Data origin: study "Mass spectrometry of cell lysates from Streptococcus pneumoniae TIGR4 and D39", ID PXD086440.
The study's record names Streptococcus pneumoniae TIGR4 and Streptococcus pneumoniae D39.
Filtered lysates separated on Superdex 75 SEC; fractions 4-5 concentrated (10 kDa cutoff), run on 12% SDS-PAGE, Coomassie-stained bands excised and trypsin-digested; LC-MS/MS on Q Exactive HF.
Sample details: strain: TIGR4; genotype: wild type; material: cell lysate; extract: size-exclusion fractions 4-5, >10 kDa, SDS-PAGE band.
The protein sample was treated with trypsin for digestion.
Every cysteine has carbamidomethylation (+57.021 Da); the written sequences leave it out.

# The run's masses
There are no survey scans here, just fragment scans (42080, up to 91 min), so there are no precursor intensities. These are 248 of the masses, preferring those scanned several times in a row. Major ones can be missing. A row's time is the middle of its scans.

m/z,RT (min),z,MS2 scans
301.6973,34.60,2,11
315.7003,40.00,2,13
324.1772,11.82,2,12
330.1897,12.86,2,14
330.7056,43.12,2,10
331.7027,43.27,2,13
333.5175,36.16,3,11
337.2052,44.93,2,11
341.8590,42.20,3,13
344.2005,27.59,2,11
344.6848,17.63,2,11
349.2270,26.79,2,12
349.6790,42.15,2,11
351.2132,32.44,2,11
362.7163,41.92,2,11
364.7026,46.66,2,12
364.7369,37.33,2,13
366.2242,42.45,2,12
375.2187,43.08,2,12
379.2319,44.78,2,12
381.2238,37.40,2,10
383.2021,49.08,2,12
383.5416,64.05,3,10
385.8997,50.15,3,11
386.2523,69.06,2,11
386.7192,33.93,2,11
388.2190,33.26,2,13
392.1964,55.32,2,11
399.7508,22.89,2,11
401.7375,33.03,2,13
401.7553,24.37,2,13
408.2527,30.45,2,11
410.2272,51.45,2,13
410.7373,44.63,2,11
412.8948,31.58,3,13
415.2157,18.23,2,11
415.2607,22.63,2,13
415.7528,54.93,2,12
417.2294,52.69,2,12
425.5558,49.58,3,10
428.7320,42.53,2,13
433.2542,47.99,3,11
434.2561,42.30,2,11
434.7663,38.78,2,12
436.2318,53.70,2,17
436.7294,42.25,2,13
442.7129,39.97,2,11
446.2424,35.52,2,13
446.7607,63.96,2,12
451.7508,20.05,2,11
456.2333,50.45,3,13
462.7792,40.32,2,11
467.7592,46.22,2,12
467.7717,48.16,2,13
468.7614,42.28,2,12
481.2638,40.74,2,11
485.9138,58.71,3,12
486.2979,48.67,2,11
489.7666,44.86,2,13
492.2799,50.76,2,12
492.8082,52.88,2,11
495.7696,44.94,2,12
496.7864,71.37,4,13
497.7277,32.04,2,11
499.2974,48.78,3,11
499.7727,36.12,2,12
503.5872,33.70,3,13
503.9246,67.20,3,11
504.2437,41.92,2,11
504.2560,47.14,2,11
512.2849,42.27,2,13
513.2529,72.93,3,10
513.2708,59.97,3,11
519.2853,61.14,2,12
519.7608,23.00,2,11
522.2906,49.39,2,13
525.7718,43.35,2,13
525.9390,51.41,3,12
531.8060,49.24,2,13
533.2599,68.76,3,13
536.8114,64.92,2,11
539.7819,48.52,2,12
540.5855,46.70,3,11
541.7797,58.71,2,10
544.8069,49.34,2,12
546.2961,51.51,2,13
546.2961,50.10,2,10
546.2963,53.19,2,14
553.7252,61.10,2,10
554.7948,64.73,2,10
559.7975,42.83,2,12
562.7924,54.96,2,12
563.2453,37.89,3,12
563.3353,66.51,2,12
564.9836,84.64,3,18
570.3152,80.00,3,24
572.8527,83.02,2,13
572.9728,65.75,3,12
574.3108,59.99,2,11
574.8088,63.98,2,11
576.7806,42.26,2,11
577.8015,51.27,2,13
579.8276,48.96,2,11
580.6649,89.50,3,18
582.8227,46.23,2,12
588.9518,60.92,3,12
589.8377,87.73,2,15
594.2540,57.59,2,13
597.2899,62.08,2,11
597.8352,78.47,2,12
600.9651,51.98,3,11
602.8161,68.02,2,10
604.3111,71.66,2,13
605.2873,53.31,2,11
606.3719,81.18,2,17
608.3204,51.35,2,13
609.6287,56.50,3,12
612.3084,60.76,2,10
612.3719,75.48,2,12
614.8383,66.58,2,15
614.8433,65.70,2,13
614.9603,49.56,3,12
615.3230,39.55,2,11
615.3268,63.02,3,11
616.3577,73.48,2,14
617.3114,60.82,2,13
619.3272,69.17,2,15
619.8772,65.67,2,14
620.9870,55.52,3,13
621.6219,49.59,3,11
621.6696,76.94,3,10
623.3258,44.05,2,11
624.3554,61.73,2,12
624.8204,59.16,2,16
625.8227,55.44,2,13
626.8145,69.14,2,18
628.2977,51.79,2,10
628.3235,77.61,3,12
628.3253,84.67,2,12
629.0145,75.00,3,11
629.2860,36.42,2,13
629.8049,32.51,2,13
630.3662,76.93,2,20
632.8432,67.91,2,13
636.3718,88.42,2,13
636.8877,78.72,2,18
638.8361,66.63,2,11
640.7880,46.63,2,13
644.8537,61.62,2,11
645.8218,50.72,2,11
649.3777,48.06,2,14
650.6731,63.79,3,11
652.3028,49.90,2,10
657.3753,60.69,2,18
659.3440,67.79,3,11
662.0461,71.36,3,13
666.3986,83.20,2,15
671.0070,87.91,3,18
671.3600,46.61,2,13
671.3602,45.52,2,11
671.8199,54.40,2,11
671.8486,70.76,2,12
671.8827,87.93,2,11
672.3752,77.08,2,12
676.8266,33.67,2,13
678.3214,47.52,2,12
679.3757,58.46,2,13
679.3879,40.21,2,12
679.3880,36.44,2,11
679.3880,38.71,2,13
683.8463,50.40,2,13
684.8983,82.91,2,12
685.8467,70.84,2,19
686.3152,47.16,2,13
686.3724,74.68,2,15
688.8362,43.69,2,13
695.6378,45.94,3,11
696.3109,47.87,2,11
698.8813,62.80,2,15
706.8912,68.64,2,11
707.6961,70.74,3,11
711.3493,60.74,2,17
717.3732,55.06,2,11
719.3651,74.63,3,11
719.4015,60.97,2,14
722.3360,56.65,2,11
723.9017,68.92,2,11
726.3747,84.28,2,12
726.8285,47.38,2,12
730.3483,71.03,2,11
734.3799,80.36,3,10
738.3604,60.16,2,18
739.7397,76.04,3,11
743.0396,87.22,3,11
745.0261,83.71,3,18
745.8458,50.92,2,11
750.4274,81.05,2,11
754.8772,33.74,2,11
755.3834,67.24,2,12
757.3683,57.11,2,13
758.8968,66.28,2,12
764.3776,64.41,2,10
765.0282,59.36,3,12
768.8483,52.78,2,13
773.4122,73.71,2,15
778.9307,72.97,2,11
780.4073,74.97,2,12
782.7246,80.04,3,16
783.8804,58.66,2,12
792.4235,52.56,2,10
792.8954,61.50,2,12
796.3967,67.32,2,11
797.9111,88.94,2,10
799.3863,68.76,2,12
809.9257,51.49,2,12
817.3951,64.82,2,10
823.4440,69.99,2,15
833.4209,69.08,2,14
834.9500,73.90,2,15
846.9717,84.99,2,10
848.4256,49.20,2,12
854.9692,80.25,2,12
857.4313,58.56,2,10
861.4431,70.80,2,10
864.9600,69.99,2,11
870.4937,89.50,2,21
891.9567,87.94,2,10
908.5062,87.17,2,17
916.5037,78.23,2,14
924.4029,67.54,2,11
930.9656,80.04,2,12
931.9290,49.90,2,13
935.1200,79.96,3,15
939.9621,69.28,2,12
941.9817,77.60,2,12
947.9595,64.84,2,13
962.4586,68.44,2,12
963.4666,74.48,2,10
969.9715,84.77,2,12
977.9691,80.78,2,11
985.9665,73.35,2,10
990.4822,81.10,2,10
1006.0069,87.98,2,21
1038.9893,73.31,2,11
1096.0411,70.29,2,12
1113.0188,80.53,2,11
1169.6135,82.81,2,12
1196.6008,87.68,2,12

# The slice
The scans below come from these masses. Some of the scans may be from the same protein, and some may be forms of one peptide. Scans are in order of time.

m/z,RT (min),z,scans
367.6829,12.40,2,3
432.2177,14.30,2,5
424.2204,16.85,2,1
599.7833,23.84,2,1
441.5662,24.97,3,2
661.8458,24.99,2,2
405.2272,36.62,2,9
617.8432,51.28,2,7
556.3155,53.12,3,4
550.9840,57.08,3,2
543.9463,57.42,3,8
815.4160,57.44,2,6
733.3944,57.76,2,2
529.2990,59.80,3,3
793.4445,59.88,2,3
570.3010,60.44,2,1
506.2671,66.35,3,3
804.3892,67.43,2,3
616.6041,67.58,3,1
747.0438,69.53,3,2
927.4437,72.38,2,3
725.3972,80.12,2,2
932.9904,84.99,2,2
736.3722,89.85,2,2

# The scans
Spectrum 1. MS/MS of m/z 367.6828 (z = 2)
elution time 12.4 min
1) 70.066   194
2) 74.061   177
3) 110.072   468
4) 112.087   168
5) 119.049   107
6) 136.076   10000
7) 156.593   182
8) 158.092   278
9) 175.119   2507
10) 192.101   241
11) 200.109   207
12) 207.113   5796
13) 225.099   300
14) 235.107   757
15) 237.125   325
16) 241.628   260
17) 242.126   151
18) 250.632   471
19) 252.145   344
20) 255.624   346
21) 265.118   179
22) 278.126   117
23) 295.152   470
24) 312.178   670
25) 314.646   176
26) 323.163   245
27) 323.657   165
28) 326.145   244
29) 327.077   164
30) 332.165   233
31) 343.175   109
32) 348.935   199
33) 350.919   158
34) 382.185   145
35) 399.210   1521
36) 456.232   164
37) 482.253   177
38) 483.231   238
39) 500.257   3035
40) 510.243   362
First choice: no reliable match

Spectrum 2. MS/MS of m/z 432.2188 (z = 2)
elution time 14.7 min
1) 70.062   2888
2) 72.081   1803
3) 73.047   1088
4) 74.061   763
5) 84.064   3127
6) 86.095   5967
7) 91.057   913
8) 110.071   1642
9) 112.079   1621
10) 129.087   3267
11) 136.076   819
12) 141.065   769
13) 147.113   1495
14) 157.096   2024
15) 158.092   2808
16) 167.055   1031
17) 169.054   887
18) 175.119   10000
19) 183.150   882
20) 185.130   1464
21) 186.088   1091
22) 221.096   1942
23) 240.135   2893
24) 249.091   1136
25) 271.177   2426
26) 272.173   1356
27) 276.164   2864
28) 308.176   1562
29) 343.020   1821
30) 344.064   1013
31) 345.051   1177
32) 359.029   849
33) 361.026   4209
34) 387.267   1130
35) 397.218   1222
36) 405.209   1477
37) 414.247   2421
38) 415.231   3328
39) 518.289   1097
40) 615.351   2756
First choice: M[Oxidation]TPLETR (prob. 99%)
Source protein: Alpha-galactosidase (aga, A0A0H2URQ6)
Ion assignments:
74.06 Imm-T
86.10 Imm-L/I
158.09 y1-NH3+
175.12 y1+
221.10 a2+
249.09 b2+
276.16 y2+
308.18 y5++
405.21 y3+
518.29 y4+
615.35 y5+

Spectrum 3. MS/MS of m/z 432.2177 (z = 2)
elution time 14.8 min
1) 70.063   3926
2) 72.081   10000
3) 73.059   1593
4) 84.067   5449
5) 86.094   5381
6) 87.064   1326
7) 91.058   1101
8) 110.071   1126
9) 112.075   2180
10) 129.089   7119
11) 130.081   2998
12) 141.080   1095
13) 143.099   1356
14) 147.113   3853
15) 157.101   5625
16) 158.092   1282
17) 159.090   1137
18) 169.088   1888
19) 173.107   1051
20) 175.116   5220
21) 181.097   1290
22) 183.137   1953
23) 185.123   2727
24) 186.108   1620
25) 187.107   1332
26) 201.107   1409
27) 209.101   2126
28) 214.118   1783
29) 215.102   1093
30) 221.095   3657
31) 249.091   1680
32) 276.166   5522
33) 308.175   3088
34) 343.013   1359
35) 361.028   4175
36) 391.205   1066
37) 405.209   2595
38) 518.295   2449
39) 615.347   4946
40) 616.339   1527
The same precursor as scan 2 and at about the same time. The peaks in common include scan 2's b2+, y1+, y2+, y3+, y4+, y5+ and y5++.
First choice: M[Oxidation]TPLETR (prob. 99%)
Source protein: Alpha-galactosidase (aga, A0A0H2URQ6)
Ion assignments:
70.06 Imm-P
86.09 Imm-L/I
158.09 y1-NH3+
175.12 y1+
221.10 a2+
249.09 b2+
276.17 y2+
308.18 y5++
405.21 y3+
518.30 y4+
615.35 y5+

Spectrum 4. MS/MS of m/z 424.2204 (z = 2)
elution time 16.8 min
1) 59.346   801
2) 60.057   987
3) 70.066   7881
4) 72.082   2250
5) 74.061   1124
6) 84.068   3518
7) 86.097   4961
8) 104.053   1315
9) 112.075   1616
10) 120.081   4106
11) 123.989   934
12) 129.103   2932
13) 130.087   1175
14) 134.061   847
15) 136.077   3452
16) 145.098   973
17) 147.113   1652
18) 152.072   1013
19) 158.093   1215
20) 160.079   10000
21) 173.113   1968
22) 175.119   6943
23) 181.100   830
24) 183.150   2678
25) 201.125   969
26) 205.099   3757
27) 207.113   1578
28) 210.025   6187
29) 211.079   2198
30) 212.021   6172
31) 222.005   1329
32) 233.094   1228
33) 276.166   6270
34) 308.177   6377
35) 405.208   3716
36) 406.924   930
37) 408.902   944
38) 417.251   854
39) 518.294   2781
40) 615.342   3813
Against scan 3, this peptide measures about 15.99 Da lighter. Shared peaks include that scan's y1+, y2+, y3+, y4+, y5+ and y5++. Moved by the same mass: that scan's b2+ to 233.09.
First choice: MTPLETR (prob. 99%)
Source protein: Alpha-galactosidase (aga, A0A0H2URQ6)
Ion assignments:
70.07 Imm-P
74.06 Imm-T
86.10 Imm-L/I
104.05 Imm-M
158.09 y1-NH3+
175.12 y1+
205.10 a2+
233.09 b2+
276.17 y2+
308.18 y5++
405.21 y3+
518.29 y4+
615.34 y5+

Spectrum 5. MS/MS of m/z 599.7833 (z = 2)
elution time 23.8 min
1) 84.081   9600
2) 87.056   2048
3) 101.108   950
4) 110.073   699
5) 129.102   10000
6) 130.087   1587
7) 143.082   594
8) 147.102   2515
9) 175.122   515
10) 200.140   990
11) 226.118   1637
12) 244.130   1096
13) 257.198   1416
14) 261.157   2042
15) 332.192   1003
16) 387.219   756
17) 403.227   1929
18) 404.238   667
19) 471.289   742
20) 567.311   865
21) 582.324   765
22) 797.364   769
First choice: KM[Oxidation]EM[Oxidation]FPVER (prob. 65%); alternatively SSNIDDYKEK (prob. 10%)
More than one peptide fits the precursor and some of the fragments.
Source protein: Transposase (ERS019316_00771, A0AA87C6X4), if the peptide is right
Ion assignments (first sequence):
84.08 Imm-K-NH3
101.11 a1+
175.12 y1+
403.23 y3+

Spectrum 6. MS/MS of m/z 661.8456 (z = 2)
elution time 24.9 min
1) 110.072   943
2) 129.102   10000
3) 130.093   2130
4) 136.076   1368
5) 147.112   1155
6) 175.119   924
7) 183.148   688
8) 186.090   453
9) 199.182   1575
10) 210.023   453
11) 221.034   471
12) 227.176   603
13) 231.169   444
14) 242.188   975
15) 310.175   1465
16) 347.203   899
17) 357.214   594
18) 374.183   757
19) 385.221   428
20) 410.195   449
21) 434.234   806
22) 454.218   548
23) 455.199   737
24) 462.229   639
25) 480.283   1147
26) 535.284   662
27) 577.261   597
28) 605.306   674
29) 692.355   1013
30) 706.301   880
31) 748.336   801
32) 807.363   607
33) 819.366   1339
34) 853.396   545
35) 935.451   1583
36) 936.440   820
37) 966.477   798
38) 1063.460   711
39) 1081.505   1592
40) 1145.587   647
First choice: LKDLDEEGLYK (prob. 99%)
Source protein: Alpha-galactosidase (aga, A0A0H2URQ6)
Ion assignments:
129.10 y1-H2O+
136.08 Imm-Y
147.11 y1+
242.19 b2+
310.18 y2+
357.21 b3+
480.28 y4+
605.31 y10++
853.40 y7+
966.48 y8+
1081.51 y9+

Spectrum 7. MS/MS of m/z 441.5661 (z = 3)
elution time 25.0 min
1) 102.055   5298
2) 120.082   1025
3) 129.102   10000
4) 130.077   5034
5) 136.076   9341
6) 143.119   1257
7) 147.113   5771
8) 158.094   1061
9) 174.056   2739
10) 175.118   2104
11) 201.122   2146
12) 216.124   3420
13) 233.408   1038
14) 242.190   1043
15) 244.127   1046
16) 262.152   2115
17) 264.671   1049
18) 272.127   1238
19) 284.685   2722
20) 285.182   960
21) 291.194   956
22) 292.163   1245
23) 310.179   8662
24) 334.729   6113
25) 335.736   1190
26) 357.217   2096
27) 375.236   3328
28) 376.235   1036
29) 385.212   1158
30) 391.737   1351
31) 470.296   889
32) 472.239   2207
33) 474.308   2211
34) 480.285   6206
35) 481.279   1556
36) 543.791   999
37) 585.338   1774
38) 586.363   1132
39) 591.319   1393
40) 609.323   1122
Same neutral mass as scan 6, at another charge and at about the same time. The peaks in common include scan 6's b2+, b3+, y1+, y2+ and y4+.
First choice: LKDLDEEGLYK (prob. 99%)
Source protein: Alpha-galactosidase (aga, A0A0H2URQ6)
Ion assignments:
102.06 Imm-E
129.10 y1-H2O+
136.08 Imm-Y
147.11 y1+
242.19 b2+
310.18 y2+
357.22 b3+
470.30 b4+
480.29 y4+
585.34 b5+
591.32 y5-H2O+
609.32 y5+

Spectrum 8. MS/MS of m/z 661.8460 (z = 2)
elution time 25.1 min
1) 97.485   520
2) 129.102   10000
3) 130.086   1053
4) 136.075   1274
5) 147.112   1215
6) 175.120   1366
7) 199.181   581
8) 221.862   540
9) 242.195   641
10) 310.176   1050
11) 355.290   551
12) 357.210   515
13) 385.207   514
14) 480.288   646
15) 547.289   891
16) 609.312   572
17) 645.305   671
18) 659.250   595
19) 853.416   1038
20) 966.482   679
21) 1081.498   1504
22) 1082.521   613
Same precursor as scan 6 and at about the same time. Shared peaks include that scan's b3+, y1+, y2+, y4+, y8+ and y9+.
First choice: LKDLDEEGLYK (prob. 99%)
Source protein: Alpha-galactosidase (aga, A0A0H2URQ6)
Ion assignments:
129.10 y1-H2O+
130.09 y1-NH3+
136.08 Imm-Y
147.11 y1+
310.18 y2+
357.21 b3+
480.29 y4+
966.48 y8+
1081.50 y9+

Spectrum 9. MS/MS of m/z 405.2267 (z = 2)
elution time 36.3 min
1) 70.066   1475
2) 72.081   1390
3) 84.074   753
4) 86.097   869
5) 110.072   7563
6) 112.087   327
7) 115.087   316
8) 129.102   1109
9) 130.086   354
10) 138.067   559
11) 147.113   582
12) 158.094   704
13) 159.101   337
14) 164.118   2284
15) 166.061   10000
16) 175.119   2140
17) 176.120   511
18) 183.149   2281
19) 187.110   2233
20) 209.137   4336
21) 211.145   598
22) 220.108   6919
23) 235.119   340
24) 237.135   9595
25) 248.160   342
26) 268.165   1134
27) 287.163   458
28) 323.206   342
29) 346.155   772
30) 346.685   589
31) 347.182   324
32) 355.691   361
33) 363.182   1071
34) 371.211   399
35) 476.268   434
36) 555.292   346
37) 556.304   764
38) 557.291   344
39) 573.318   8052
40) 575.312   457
First choice: VHPIGMR (prob. 99%)
Source protein: Small ribosomal subunit protein uS3 (rpsC, Q04MN0)
Ion assignments:
70.07 Imm-P
72.08 Imm-V
86.10 Imm-L/I
110.07 Imm-H
112.09 Imm-R-NH3
158.09 y1-NH3+
175.12 y1+
183.15 int. PI-CO
209.14 a2+
211.15 int. PI
235.12 int. HP
237.14 b2+
268.17 int. PIG
287.16 y5++
346.16 y3-NH3+
347.18 y6-NH3++
355.69 y6++
363.18 y3+
476.27 y4+
573.32 y5+

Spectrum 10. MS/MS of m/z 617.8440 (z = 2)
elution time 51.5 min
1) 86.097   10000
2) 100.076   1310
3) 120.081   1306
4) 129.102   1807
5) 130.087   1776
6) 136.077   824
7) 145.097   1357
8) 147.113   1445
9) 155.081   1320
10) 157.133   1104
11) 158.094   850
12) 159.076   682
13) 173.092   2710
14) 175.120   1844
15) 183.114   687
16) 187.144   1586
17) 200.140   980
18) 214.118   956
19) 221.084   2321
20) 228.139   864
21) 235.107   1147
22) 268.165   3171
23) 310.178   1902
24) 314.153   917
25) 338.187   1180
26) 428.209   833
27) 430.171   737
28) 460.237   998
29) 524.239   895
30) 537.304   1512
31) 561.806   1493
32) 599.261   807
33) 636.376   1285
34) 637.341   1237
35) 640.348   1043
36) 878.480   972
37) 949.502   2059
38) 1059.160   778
First choice: ATIANQVNLYK (prob. 99%)
Source protein: Alpha-galactosidase (aga, A0A0H2URQ6)
Ion assignments:
86.10 Imm-L/I
129.10 y1-H2O+
130.09 y1-NH3+
136.08 Imm-Y
145.10 a2+
147.11 y1+
155.08 b2-H2O+
173.09 b2+
214.12 int. VN
268.17 b3-H2O+
310.18 y2+
537.30 y4+
636.38 y5+
878.48 y7+
949.50 y8+

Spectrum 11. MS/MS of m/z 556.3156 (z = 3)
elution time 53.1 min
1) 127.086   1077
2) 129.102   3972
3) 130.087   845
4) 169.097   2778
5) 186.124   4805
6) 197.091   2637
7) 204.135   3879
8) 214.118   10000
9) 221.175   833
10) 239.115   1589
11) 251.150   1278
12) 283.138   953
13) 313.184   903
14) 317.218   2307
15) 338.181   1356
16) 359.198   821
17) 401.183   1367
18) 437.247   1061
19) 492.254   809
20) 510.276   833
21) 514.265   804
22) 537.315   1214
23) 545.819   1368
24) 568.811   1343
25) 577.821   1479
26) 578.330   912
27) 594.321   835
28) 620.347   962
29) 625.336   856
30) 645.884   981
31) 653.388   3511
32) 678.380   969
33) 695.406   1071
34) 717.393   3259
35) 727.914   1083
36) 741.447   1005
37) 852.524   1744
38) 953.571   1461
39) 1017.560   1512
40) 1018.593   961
First choice: VNVSLHTAKPGM[Oxidation]VIGK (prob. 99%)
Source protein: Small ribosomal subunit protein uS3 (rpsC, Q04MN0)
Ion assignments:
129.10 y1-H2O+
130.09 y1-NH3+
186.12 a2+
197.09 b2-NH3+
204.14 y2+
214.12 b2+
239.12 int. HT
251.15 int. LH
313.18 b3+
317.22 y3+
338.18 int. SLH
359.20 y7++
401.18 int. PGM[Oxidation]V
437.25 int. VSLH
514.27 int. PGM[Oxidation]VI
545.82 y11-CH4SO++
568.81 y11-H2O++
577.82 y11++
620.35 y6+
717.39 y7+
852.52 y9-CH4SO+
953.57 y10-CH4SO+
1017.56 y10+

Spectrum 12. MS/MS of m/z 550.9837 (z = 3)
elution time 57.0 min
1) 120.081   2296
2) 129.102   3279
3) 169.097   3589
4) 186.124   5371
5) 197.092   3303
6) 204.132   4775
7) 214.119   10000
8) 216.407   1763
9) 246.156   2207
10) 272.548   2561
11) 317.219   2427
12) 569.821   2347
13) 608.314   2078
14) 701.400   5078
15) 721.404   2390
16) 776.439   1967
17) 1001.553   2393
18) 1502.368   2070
Compared with scan 11, this peptide measures about 16.00 Da lighter. The peaks in common include scan 11's b2+, y2+ and y3+. Shifted by that mass, divided by the ion's charge: scan 11's y7+ to 701.40, y11++ to 569.82.
First choice: VNVSLHTAKPGMVIGK (prob. 90%)
Source protein: Small ribosomal subunit protein uS3 (rpsC, Q04MN0)
Ion assignments:
129.10 y1-H2O+
186.12 a2+
197.09 b2-NH3+
204.13 y2+
214.12 b2+
317.22 y3+
569.82 y11++
701.40 y7+
776.44 y15++

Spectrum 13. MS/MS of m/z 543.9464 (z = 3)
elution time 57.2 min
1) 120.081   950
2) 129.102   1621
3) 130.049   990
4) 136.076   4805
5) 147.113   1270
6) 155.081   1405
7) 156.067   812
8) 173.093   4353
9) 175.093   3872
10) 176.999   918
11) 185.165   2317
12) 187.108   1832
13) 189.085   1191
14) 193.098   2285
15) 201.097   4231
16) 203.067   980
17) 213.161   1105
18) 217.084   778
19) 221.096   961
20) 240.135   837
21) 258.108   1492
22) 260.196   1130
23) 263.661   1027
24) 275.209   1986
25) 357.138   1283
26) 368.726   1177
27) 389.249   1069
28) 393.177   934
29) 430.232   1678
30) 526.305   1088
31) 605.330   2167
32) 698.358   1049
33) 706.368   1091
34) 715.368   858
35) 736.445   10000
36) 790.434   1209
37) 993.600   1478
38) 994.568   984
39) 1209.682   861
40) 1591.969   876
First choice: AEGYSEGTVPLHTLR (prob. 99%)
Source protein: Small ribosomal subunit protein uS3 (rpsC, Q04MN0)
Ion assignments:
136.08 Imm-Y
173.09 a2+
258.11 b3+
263.66 y4++
368.73 y6++
389.25 y3+
526.31 y4+
605.33 y11++
706.37 y13-H2O++
715.37 y13++
736.45 y6+
993.60 y9+
1209.68 y11+

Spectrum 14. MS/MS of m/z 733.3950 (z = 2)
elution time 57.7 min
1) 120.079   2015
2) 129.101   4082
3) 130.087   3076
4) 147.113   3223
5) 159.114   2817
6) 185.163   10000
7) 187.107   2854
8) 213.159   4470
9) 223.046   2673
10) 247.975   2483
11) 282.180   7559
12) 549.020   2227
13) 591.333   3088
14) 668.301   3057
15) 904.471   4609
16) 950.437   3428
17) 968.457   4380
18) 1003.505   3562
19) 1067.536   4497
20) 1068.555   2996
First choice: VLSVVETM[Oxidation]ETTLK (prob. 90%)
Source protein: Alpha-galactosidase (aga, A0A0H2URQ6)
Ion assignments:
129.10 y1-H2O+
130.09 y1-NH3+
147.11 y1+
159.11 int. SV-CO
185.16 a2+
187.11 int. SV
213.16 b2+
282.18 b3-H2O+
591.33 y5+
968.46 y8+
1067.54 y9+

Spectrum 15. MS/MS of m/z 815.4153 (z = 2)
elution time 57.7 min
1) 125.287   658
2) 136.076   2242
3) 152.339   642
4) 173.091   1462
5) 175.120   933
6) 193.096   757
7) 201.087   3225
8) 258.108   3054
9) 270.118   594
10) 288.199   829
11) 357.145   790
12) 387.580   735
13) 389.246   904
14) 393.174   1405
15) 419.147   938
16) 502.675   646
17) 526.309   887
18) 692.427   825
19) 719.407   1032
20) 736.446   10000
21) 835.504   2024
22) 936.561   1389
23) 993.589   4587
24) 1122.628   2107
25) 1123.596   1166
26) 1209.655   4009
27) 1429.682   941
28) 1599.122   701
The same neutral mass as scan 13, in a different charge state. Shared peaks include scan 13's b3+, y3+, y4+, y6+ and y9+.
First choice: AEGYSEGTVPLHTLR (prob. 99%)
Source protein: Small ribosomal subunit protein uS3 (rpsC, Q04MN0)
Ion assignments:
136.08 Imm-Y
173.09 a2+
175.12 y1+
201.09 b2+
258.11 b3+
288.20 y2+
389.25 y3+
526.31 y4+
719.41 y6-NH3+
736.45 y6+
835.50 y7+
936.56 y8+
993.59 y9+
1122.63 y10+
1209.66 y11+

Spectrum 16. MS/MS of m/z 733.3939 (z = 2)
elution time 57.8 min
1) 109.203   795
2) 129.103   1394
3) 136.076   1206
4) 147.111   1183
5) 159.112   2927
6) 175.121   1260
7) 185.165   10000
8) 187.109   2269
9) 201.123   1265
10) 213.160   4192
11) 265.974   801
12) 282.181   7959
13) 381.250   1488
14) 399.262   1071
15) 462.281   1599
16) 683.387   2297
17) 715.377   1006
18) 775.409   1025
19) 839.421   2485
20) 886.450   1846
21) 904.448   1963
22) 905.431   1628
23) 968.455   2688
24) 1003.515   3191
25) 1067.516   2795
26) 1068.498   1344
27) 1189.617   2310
The same precursor as scan 14 and at about the same time. The peaks in common include that scan's b2+, y1+, y8+ and y9+.
First choice: VLSVVETM[Oxidation]ETTLK (prob. 90%)
Source protein: Alpha-galactosidase (aga, A0A0H2URQ6)
Ion assignments:
129.10 y1-H2O+
147.11 y1+
159.11 int. SV-CO
185.17 a2+
187.11 int. SV
201.12 int. LS
213.16 b2+
282.18 b3-H2O+
381.25 b4-H2O+
399.26 b4+
839.42 y7+
968.46 y8+
1067.52 y9+

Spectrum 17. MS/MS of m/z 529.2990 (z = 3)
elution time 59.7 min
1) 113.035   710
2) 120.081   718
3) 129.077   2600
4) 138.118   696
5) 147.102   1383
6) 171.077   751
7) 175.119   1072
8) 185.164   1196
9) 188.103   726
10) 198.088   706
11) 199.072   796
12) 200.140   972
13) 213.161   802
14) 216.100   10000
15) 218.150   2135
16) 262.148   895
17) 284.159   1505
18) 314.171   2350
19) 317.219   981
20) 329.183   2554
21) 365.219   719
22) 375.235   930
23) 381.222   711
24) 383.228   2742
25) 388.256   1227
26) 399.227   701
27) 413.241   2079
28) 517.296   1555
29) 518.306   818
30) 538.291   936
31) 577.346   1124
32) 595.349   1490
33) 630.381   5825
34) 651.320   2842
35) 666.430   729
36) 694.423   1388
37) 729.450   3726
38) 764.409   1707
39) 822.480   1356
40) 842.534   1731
First choice: ELRPVVQLGQQYR (prob. 90%)
Source protein: Alpha-galactosidase (aga, A0A0H2URQ6)
Ion assignments:
175.12 y1+
381.22 b3-H2O+
577.35 b5-H2O+
595.35 b5+
651.32 y5+
666.43 a6+
694.42 b6+
764.41 y6+
822.48 b7+
Likely also present: TNLVIEAVAK [z=2] - y2+ 218.15, y3+ 317.22, b3+ 329.18, y4+ 388.26, y5+ 517.30, y6+ 630.38, y7+ 729.45, y8+ 842.53

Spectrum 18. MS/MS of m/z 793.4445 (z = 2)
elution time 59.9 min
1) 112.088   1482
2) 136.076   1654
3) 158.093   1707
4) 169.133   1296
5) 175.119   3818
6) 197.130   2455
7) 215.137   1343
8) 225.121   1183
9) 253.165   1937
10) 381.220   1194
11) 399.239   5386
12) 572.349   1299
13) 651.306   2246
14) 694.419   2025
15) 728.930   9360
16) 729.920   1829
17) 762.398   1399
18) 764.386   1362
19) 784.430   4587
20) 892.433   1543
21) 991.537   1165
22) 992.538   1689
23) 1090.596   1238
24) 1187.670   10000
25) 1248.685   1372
First choice: ELRPVVQLGQQYR (prob. 99%)
Source protein: Alpha-galactosidase (aga, A0A0H2URQ6)
Ion assignments:
112.09 Imm-R-NH3
136.08 Imm-Y
158.09 y1-NH3+
169.13 int. PV-CO
175.12 y1+
197.13 int. PV
215.14 a2+
225.12 b2-H2O+
381.22 b3-H2O+
399.24 b3+
694.42 b6+
728.93 y12++
784.43 parent-H2O++
991.54 y8+
1090.60 y9+
1187.67 y10+
1248.69 b11+

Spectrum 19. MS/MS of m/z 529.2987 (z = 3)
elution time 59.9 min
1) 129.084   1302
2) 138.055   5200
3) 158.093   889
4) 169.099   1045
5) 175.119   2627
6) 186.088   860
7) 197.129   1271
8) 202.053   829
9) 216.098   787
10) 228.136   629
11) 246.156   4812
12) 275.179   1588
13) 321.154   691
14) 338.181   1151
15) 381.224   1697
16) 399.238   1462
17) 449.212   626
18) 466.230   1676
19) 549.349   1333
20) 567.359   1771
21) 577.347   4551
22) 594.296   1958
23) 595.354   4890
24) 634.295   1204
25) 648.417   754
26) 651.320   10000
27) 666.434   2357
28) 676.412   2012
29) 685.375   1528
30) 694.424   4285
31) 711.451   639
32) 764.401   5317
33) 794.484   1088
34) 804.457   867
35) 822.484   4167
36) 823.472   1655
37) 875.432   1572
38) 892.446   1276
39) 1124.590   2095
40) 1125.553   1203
Same neutral mass as scan 18, at another charge and at about the same time. The peaks in common include scan 18's b3+, b6+ and y1+.
First choice: ELRPVVQLGQQYR (prob. 99%)
Source protein: Alpha-galactosidase (aga, A0A0H2URQ6)
Ion assignments:
158.09 y1-NH3+
175.12 y1+
186.09 int. GQ
197.13 int. PV
228.14 int. VQ
321.15 y2-NH3+
338.18 y2+
381.22 b3-H2O+
399.24 b3+
449.21 y3-NH3+
567.36 a5+
577.35 b5-H2O+
594.30 y4+
595.35 b5+
634.30 y5-NH3+
651.32 y5+
676.41 b6-H2O+
694.42 b6+
764.40 y6+
794.48 a7+
822.48 b7+
875.43 y7-NH3+

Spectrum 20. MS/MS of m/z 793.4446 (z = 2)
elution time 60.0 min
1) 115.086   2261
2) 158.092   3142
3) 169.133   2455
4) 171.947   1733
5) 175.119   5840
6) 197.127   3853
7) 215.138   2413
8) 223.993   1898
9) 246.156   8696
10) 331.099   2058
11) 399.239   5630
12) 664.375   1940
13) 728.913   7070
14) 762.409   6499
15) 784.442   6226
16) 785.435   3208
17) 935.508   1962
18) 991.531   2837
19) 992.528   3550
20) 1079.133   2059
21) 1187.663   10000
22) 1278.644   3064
Same precursor as scan 18 and at about the same time. Shared peaks include that scan's b3+, y1+, y8+, y10+ and y12++.
First choice: ELRPVVQLGQQYR (prob. 90%)
Source protein: Alpha-galactosidase (aga, A0A0H2URQ6)
Ion assignments:
158.09 y1-NH3+
169.13 int. PV-CO
175.12 y1+
197.13 int. PV
215.14 a2+
399.24 b3+
728.91 y12++
784.44 parent-H2O++
991.53 y8+
992.53 y8+ iso1
1187.66 y10+

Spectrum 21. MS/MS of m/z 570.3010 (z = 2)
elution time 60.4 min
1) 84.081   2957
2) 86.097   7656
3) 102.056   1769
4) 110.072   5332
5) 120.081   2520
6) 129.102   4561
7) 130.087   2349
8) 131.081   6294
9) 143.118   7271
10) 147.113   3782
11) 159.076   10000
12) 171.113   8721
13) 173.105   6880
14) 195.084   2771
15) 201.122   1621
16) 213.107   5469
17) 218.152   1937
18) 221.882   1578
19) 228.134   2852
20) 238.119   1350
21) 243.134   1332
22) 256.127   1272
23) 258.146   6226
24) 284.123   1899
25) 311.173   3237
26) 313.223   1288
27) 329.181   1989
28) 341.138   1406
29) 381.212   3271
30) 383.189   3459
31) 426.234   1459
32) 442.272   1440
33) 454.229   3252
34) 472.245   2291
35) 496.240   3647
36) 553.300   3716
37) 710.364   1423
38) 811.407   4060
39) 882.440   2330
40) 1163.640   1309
First choice: SAVATTIDSFK (prob. 99%)
Source protein: Protein DltD (dltD, A0A0H2ZNR2)
Ion assignments:
84.08 Imm-K-NH3
86.10 Imm-L/I
120.08 Imm-F
129.10 y1-H2O+
130.09 y1-NH3+
131.08 a2+
143.12 int. AV-CO
147.11 y1+
159.08 b2+
171.11 int. AV
258.15 b3+
311.17 b4-H2O+
329.18 b4+
381.21 y3+
496.24 y4+
710.36 y6+
811.41 y7+
882.44 y8+

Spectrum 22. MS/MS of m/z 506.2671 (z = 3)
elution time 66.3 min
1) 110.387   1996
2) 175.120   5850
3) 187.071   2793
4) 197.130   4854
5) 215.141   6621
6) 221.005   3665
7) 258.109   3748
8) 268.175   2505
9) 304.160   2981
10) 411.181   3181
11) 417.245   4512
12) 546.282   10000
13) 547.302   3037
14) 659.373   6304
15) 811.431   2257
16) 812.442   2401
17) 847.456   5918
First choice: ELADAAVSTIEIER (prob. 90%)
Source protein: Small ribosomal subunit protein uS3 (rpsC, Q04MN0)
Ion assignments:
175.12 y1+
187.07 int. AD
215.14 a2+
258.11 int. ADA
304.16 y2+
411.18 b4-H2O+
417.25 y3+
546.28 y4+
659.37 y5+
847.46 y7+

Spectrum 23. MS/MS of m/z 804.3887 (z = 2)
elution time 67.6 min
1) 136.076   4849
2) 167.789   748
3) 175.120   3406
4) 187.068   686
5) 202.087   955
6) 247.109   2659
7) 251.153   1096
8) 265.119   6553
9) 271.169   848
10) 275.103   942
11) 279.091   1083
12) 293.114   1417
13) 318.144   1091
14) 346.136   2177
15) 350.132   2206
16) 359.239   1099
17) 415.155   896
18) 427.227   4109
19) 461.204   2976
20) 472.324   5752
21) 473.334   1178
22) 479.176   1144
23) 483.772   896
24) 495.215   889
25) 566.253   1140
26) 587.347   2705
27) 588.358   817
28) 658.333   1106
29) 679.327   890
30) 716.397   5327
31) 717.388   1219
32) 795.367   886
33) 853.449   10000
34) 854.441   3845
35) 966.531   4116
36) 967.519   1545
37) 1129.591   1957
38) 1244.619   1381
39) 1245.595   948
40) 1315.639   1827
First choice: EYADYLHEDLAIR (prob. 99%)
Source protein: Small ribosomal subunit protein uS3 (rpsC, Q04MN0)
Ion assignments:
136.08 Imm-Y
175.12 y1+
265.12 a2+
275.10 b2-H2O+
293.11 b2+
346.14 b3-H2O+
350.13 int. YAD
359.24 y3+
427.23 y7++
472.32 y4+
479.18 b4+
483.77 y8++
495.22 int. LHED
587.35 y5+
658.33 y11++
716.40 y6+
853.45 y7+
966.53 y8+
1129.59 y9+
1244.62 y10+
1315.64 y11+

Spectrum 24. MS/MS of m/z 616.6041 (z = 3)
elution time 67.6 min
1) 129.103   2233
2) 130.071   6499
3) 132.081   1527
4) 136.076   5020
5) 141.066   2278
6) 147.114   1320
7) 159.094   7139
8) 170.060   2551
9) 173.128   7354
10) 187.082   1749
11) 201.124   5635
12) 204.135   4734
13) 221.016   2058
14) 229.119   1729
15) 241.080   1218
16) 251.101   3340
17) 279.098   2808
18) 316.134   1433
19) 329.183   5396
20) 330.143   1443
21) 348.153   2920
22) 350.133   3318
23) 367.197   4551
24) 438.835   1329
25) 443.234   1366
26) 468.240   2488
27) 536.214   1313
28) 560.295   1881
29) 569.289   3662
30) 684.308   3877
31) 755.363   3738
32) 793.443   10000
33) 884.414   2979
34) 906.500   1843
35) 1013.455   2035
First choice: ADIDYAWEEADTTYGK (prob. 99%)
Source protein: Small ribosomal subunit protein uS3 (rpsC, Q04MN0)
Ion assignments:
129.10 y1-H2O+
136.08 Imm-Y
147.11 y1+
159.09 Imm-W
204.14 y2+
367.20 y3+
468.24 y4+
536.21 int. DYAW
569.29 y5+
684.31 y6+
755.36 y7+
884.41 y8+
1013.46 y9+

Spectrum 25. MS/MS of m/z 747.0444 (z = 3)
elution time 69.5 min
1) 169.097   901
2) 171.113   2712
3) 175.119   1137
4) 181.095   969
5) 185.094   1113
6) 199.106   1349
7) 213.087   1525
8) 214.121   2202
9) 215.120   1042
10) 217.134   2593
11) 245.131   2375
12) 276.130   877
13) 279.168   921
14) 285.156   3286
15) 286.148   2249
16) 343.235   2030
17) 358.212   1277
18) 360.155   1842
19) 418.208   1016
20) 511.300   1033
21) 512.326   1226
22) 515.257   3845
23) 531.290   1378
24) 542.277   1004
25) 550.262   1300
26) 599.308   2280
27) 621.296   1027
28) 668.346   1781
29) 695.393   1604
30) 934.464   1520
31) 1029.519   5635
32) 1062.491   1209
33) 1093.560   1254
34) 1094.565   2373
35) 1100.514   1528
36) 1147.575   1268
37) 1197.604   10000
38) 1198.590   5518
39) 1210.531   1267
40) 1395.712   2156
First choice: AVDPFLSNPTPAPTYHLNER (prob. 90%)
Source protein: Protein DltD (dltD, A0A0H2ZNR2)
Ion assignments:
169.10 int. PA
171.11 b2+
175.12 y1+
185.09 int. DP-CO
199.11 int. PT
213.09 int. DP
217.13 int. PF-CO
245.13 int. PF
286.15 y2-H2O+
358.21 int. PFL
360.16 int. DPF
418.21 y3+
515.26 y8++
531.29 y4+
599.31 y10++
668.35 y5+
1029.52 y8+
1197.60 y10+
1395.71 y12+

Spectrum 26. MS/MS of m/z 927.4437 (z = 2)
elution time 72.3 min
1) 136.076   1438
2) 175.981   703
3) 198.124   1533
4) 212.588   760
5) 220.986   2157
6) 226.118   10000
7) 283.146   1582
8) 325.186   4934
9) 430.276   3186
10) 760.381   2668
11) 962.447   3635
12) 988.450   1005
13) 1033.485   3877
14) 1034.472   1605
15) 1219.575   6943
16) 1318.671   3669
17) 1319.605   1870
First choice: YFPQVWASDNTDAIAR (prob. 90%)
Source protein: Alpha-galactosidase (aga, A0A0H2URQ6)
Ion assignments:
136.08 Imm-Y
198.12 int. PQ-CO
226.12 int. PQ
283.15 a2+
325.19 int. PQV
430.28 y4+
760.38 y7+
962.45 y9+
1033.49 y10+
1219.58 y11+

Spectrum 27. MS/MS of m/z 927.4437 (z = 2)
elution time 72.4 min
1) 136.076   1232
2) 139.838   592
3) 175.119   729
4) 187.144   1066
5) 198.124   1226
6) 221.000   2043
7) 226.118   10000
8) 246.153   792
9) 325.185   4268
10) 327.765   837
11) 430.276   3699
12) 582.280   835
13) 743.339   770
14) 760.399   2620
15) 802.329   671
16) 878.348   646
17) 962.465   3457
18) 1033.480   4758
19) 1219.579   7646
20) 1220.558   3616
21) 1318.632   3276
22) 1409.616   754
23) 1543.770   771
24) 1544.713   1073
The same precursor as scan 26 and at about the same time. The peaks in common include scan 26's y4+, y7+, y9+, y10+ and y11+.
First choice: YFPQVWASDNTDAIAR (prob. 99%)
Source protein: Alpha-galactosidase (aga, A0A0H2URQ6)
Ion assignments:
136.08 Imm-Y
175.12 y1+
198.12 int. PQ-CO
226.12 int. PQ
246.15 y2+
325.19 int. PQV
430.28 y4+
760.40 y7+
962.47 y9+
1033.48 y10+
1219.58 y11+
1318.63 y12+
1543.77 y14+

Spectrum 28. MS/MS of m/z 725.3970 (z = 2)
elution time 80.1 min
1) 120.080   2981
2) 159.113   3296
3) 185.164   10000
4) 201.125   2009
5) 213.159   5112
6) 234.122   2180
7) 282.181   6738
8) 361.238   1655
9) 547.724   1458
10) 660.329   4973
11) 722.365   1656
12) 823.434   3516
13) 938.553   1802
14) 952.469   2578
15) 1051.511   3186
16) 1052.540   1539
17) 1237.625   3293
Relative to scan 16, this peptide measures about 15.99 Da lighter. Shared peaks include that scan's b2+. Moved by the same mass: scan 16's y7+ to 823.43, y8+ to 952.47, y9+ to 1051.51.
First choice: VLSVVETMETTLK (prob. 90%)
Source protein: Alpha-galactosidase (aga, A0A0H2URQ6)
Ion assignments:
185.16 a2+
213.16 b2+
282.18 b3-H2O+
361.24 y3+
722.37 y6+
823.43 y7+
952.47 y8+
1051.51 y9+
1237.63 y11+

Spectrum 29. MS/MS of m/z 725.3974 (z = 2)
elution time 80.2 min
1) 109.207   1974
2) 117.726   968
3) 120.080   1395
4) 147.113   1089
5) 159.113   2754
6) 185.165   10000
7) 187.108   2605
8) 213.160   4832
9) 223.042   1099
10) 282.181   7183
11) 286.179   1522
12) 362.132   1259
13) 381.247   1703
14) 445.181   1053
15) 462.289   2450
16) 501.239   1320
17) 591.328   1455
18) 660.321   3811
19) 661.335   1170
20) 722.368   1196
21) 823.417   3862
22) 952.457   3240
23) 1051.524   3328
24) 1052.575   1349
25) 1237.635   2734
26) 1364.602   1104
The same precursor as scan 28 and at about the same time. The peaks in common include that scan's b2+, y6+, y7+, y8+, y9+ and y11+.
First choice: VLSVVETMETTLK (prob. 99%)
Source protein: Alpha-galactosidase (aga, A0A0H2URQ6)
Ion assignments:
147.11 y1+
159.11 int. SV-CO
185.17 a2+
187.11 int. SV
213.16 b2+
282.18 b3-H2O+
381.25 b4-H2O+
462.29 y4+
591.33 y5+
722.37 y6+
823.42 y7+
952.46 y8+
1051.52 y9+
1237.64 y11+

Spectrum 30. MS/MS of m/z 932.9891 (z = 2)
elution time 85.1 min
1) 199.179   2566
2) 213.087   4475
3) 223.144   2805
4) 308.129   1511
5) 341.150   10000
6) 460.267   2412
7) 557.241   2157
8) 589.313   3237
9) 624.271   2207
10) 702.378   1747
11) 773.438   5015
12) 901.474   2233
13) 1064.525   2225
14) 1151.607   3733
First choice: ILPDQFSYQAIEDVVK (prob. 90%)
Source protein: Protein DltD (dltD, A0A0H2ZNR2)
Ion assignments:
199.18 a2+
460.27 y4+
589.31 y5+
773.44 y7+
1151.61 y10+

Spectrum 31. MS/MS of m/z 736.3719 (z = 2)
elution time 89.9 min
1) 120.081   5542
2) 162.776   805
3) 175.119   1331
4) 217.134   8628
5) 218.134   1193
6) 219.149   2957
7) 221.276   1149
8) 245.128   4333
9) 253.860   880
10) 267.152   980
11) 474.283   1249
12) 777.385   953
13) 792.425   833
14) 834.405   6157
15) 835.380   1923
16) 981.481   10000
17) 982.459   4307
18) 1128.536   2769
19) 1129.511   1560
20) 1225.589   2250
First choice: FVPFFGSSEWLR (prob. 99%)
Source protein: Protein DltD (dltD, A0A0H2ZNR2)
Ion assignments:
120.08 Imm-F
175.12 y1+
217.13 int. PF-CO
219.15 a2+
245.13 int. PF
474.28 y3+
777.39 y6+
834.41 y7+
981.48 y8+
1128.54 y9+
1225.59 y10+

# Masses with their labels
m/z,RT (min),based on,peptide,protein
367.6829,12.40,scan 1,unassigned,-
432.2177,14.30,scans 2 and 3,M[Oxidation]TPLETR,aga
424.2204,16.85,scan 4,MTPLETR,aga
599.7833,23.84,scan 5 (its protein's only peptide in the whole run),KM[Oxidation]EM[Oxidation]FPVER (uncertain),"Transposase (A0AA87C6X4), if the peptide is right (rests on one peptide)"
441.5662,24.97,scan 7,LKDLDEEGLYK,aga
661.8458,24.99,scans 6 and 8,LKDLDEEGLYK,aga
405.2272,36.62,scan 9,VHPIGMR,rpsC
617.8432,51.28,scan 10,ATIANQVNLYK,aga
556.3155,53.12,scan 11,VNVSLHTAKPGM[Oxidation]VIGK,rpsC
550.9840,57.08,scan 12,VNVSLHTAKPGMVIGK,rpsC
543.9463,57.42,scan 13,AEGYSEGTVPLHTLR,rpsC
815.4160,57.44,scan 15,AEGYSEGTVPLHTLR,rpsC
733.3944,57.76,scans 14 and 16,VLSVVETM[Oxidation]ETTLK,aga
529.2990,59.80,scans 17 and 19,ELRPVVQLGQQYR,aga
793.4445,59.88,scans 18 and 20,ELRPVVQLGQQYR,aga
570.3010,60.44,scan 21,SAVATTIDSFK,dltD
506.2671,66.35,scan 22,ELADAAVSTIEIER,rpsC
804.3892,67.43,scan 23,EYADYLHEDLAIR,rpsC
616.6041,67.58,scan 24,ADIDYAWEEADTTYGK,rpsC
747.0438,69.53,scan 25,AVDPFLSNPTPAPTYHLNER,dltD
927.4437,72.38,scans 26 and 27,YFPQVWASDNTDAIAR,aga
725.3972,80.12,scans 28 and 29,VLSVVETMETTLK,aga
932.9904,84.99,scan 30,ILPDQFSYQAIEDVVK,dltD
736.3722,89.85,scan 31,FVPFFGSSEWLR,dltD

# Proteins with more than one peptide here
- Scans 2, 3, 4, 6, 7, 8, 10, 14, 16, 17, 18, 19, 20, 26, 27, 28 and 29: 6 peptides of Alpha-galactosidase (aga, A0A0H2URQ6). These scans cover residues 533-548, 579-585, 609-632 and 660-683 of its 720 residues.
- Scans 9, 11, 12, 13, 15, 22, 23 and 24: 6 peptides of Small ribosomal subunit protein uS3 (rpsC, Q04MN0). These scans cover residues 5-11, 27-39, 45-58, 63-78 and 164-194 of its 217 residues.
- Scans 21, 25, 30 and 31: 4 peptides of Protein DltD (dltD, A0A0H2ZNR2). These scans cover residues 40-50, 66-77, 238-253 and 386-405 of its 422 residues.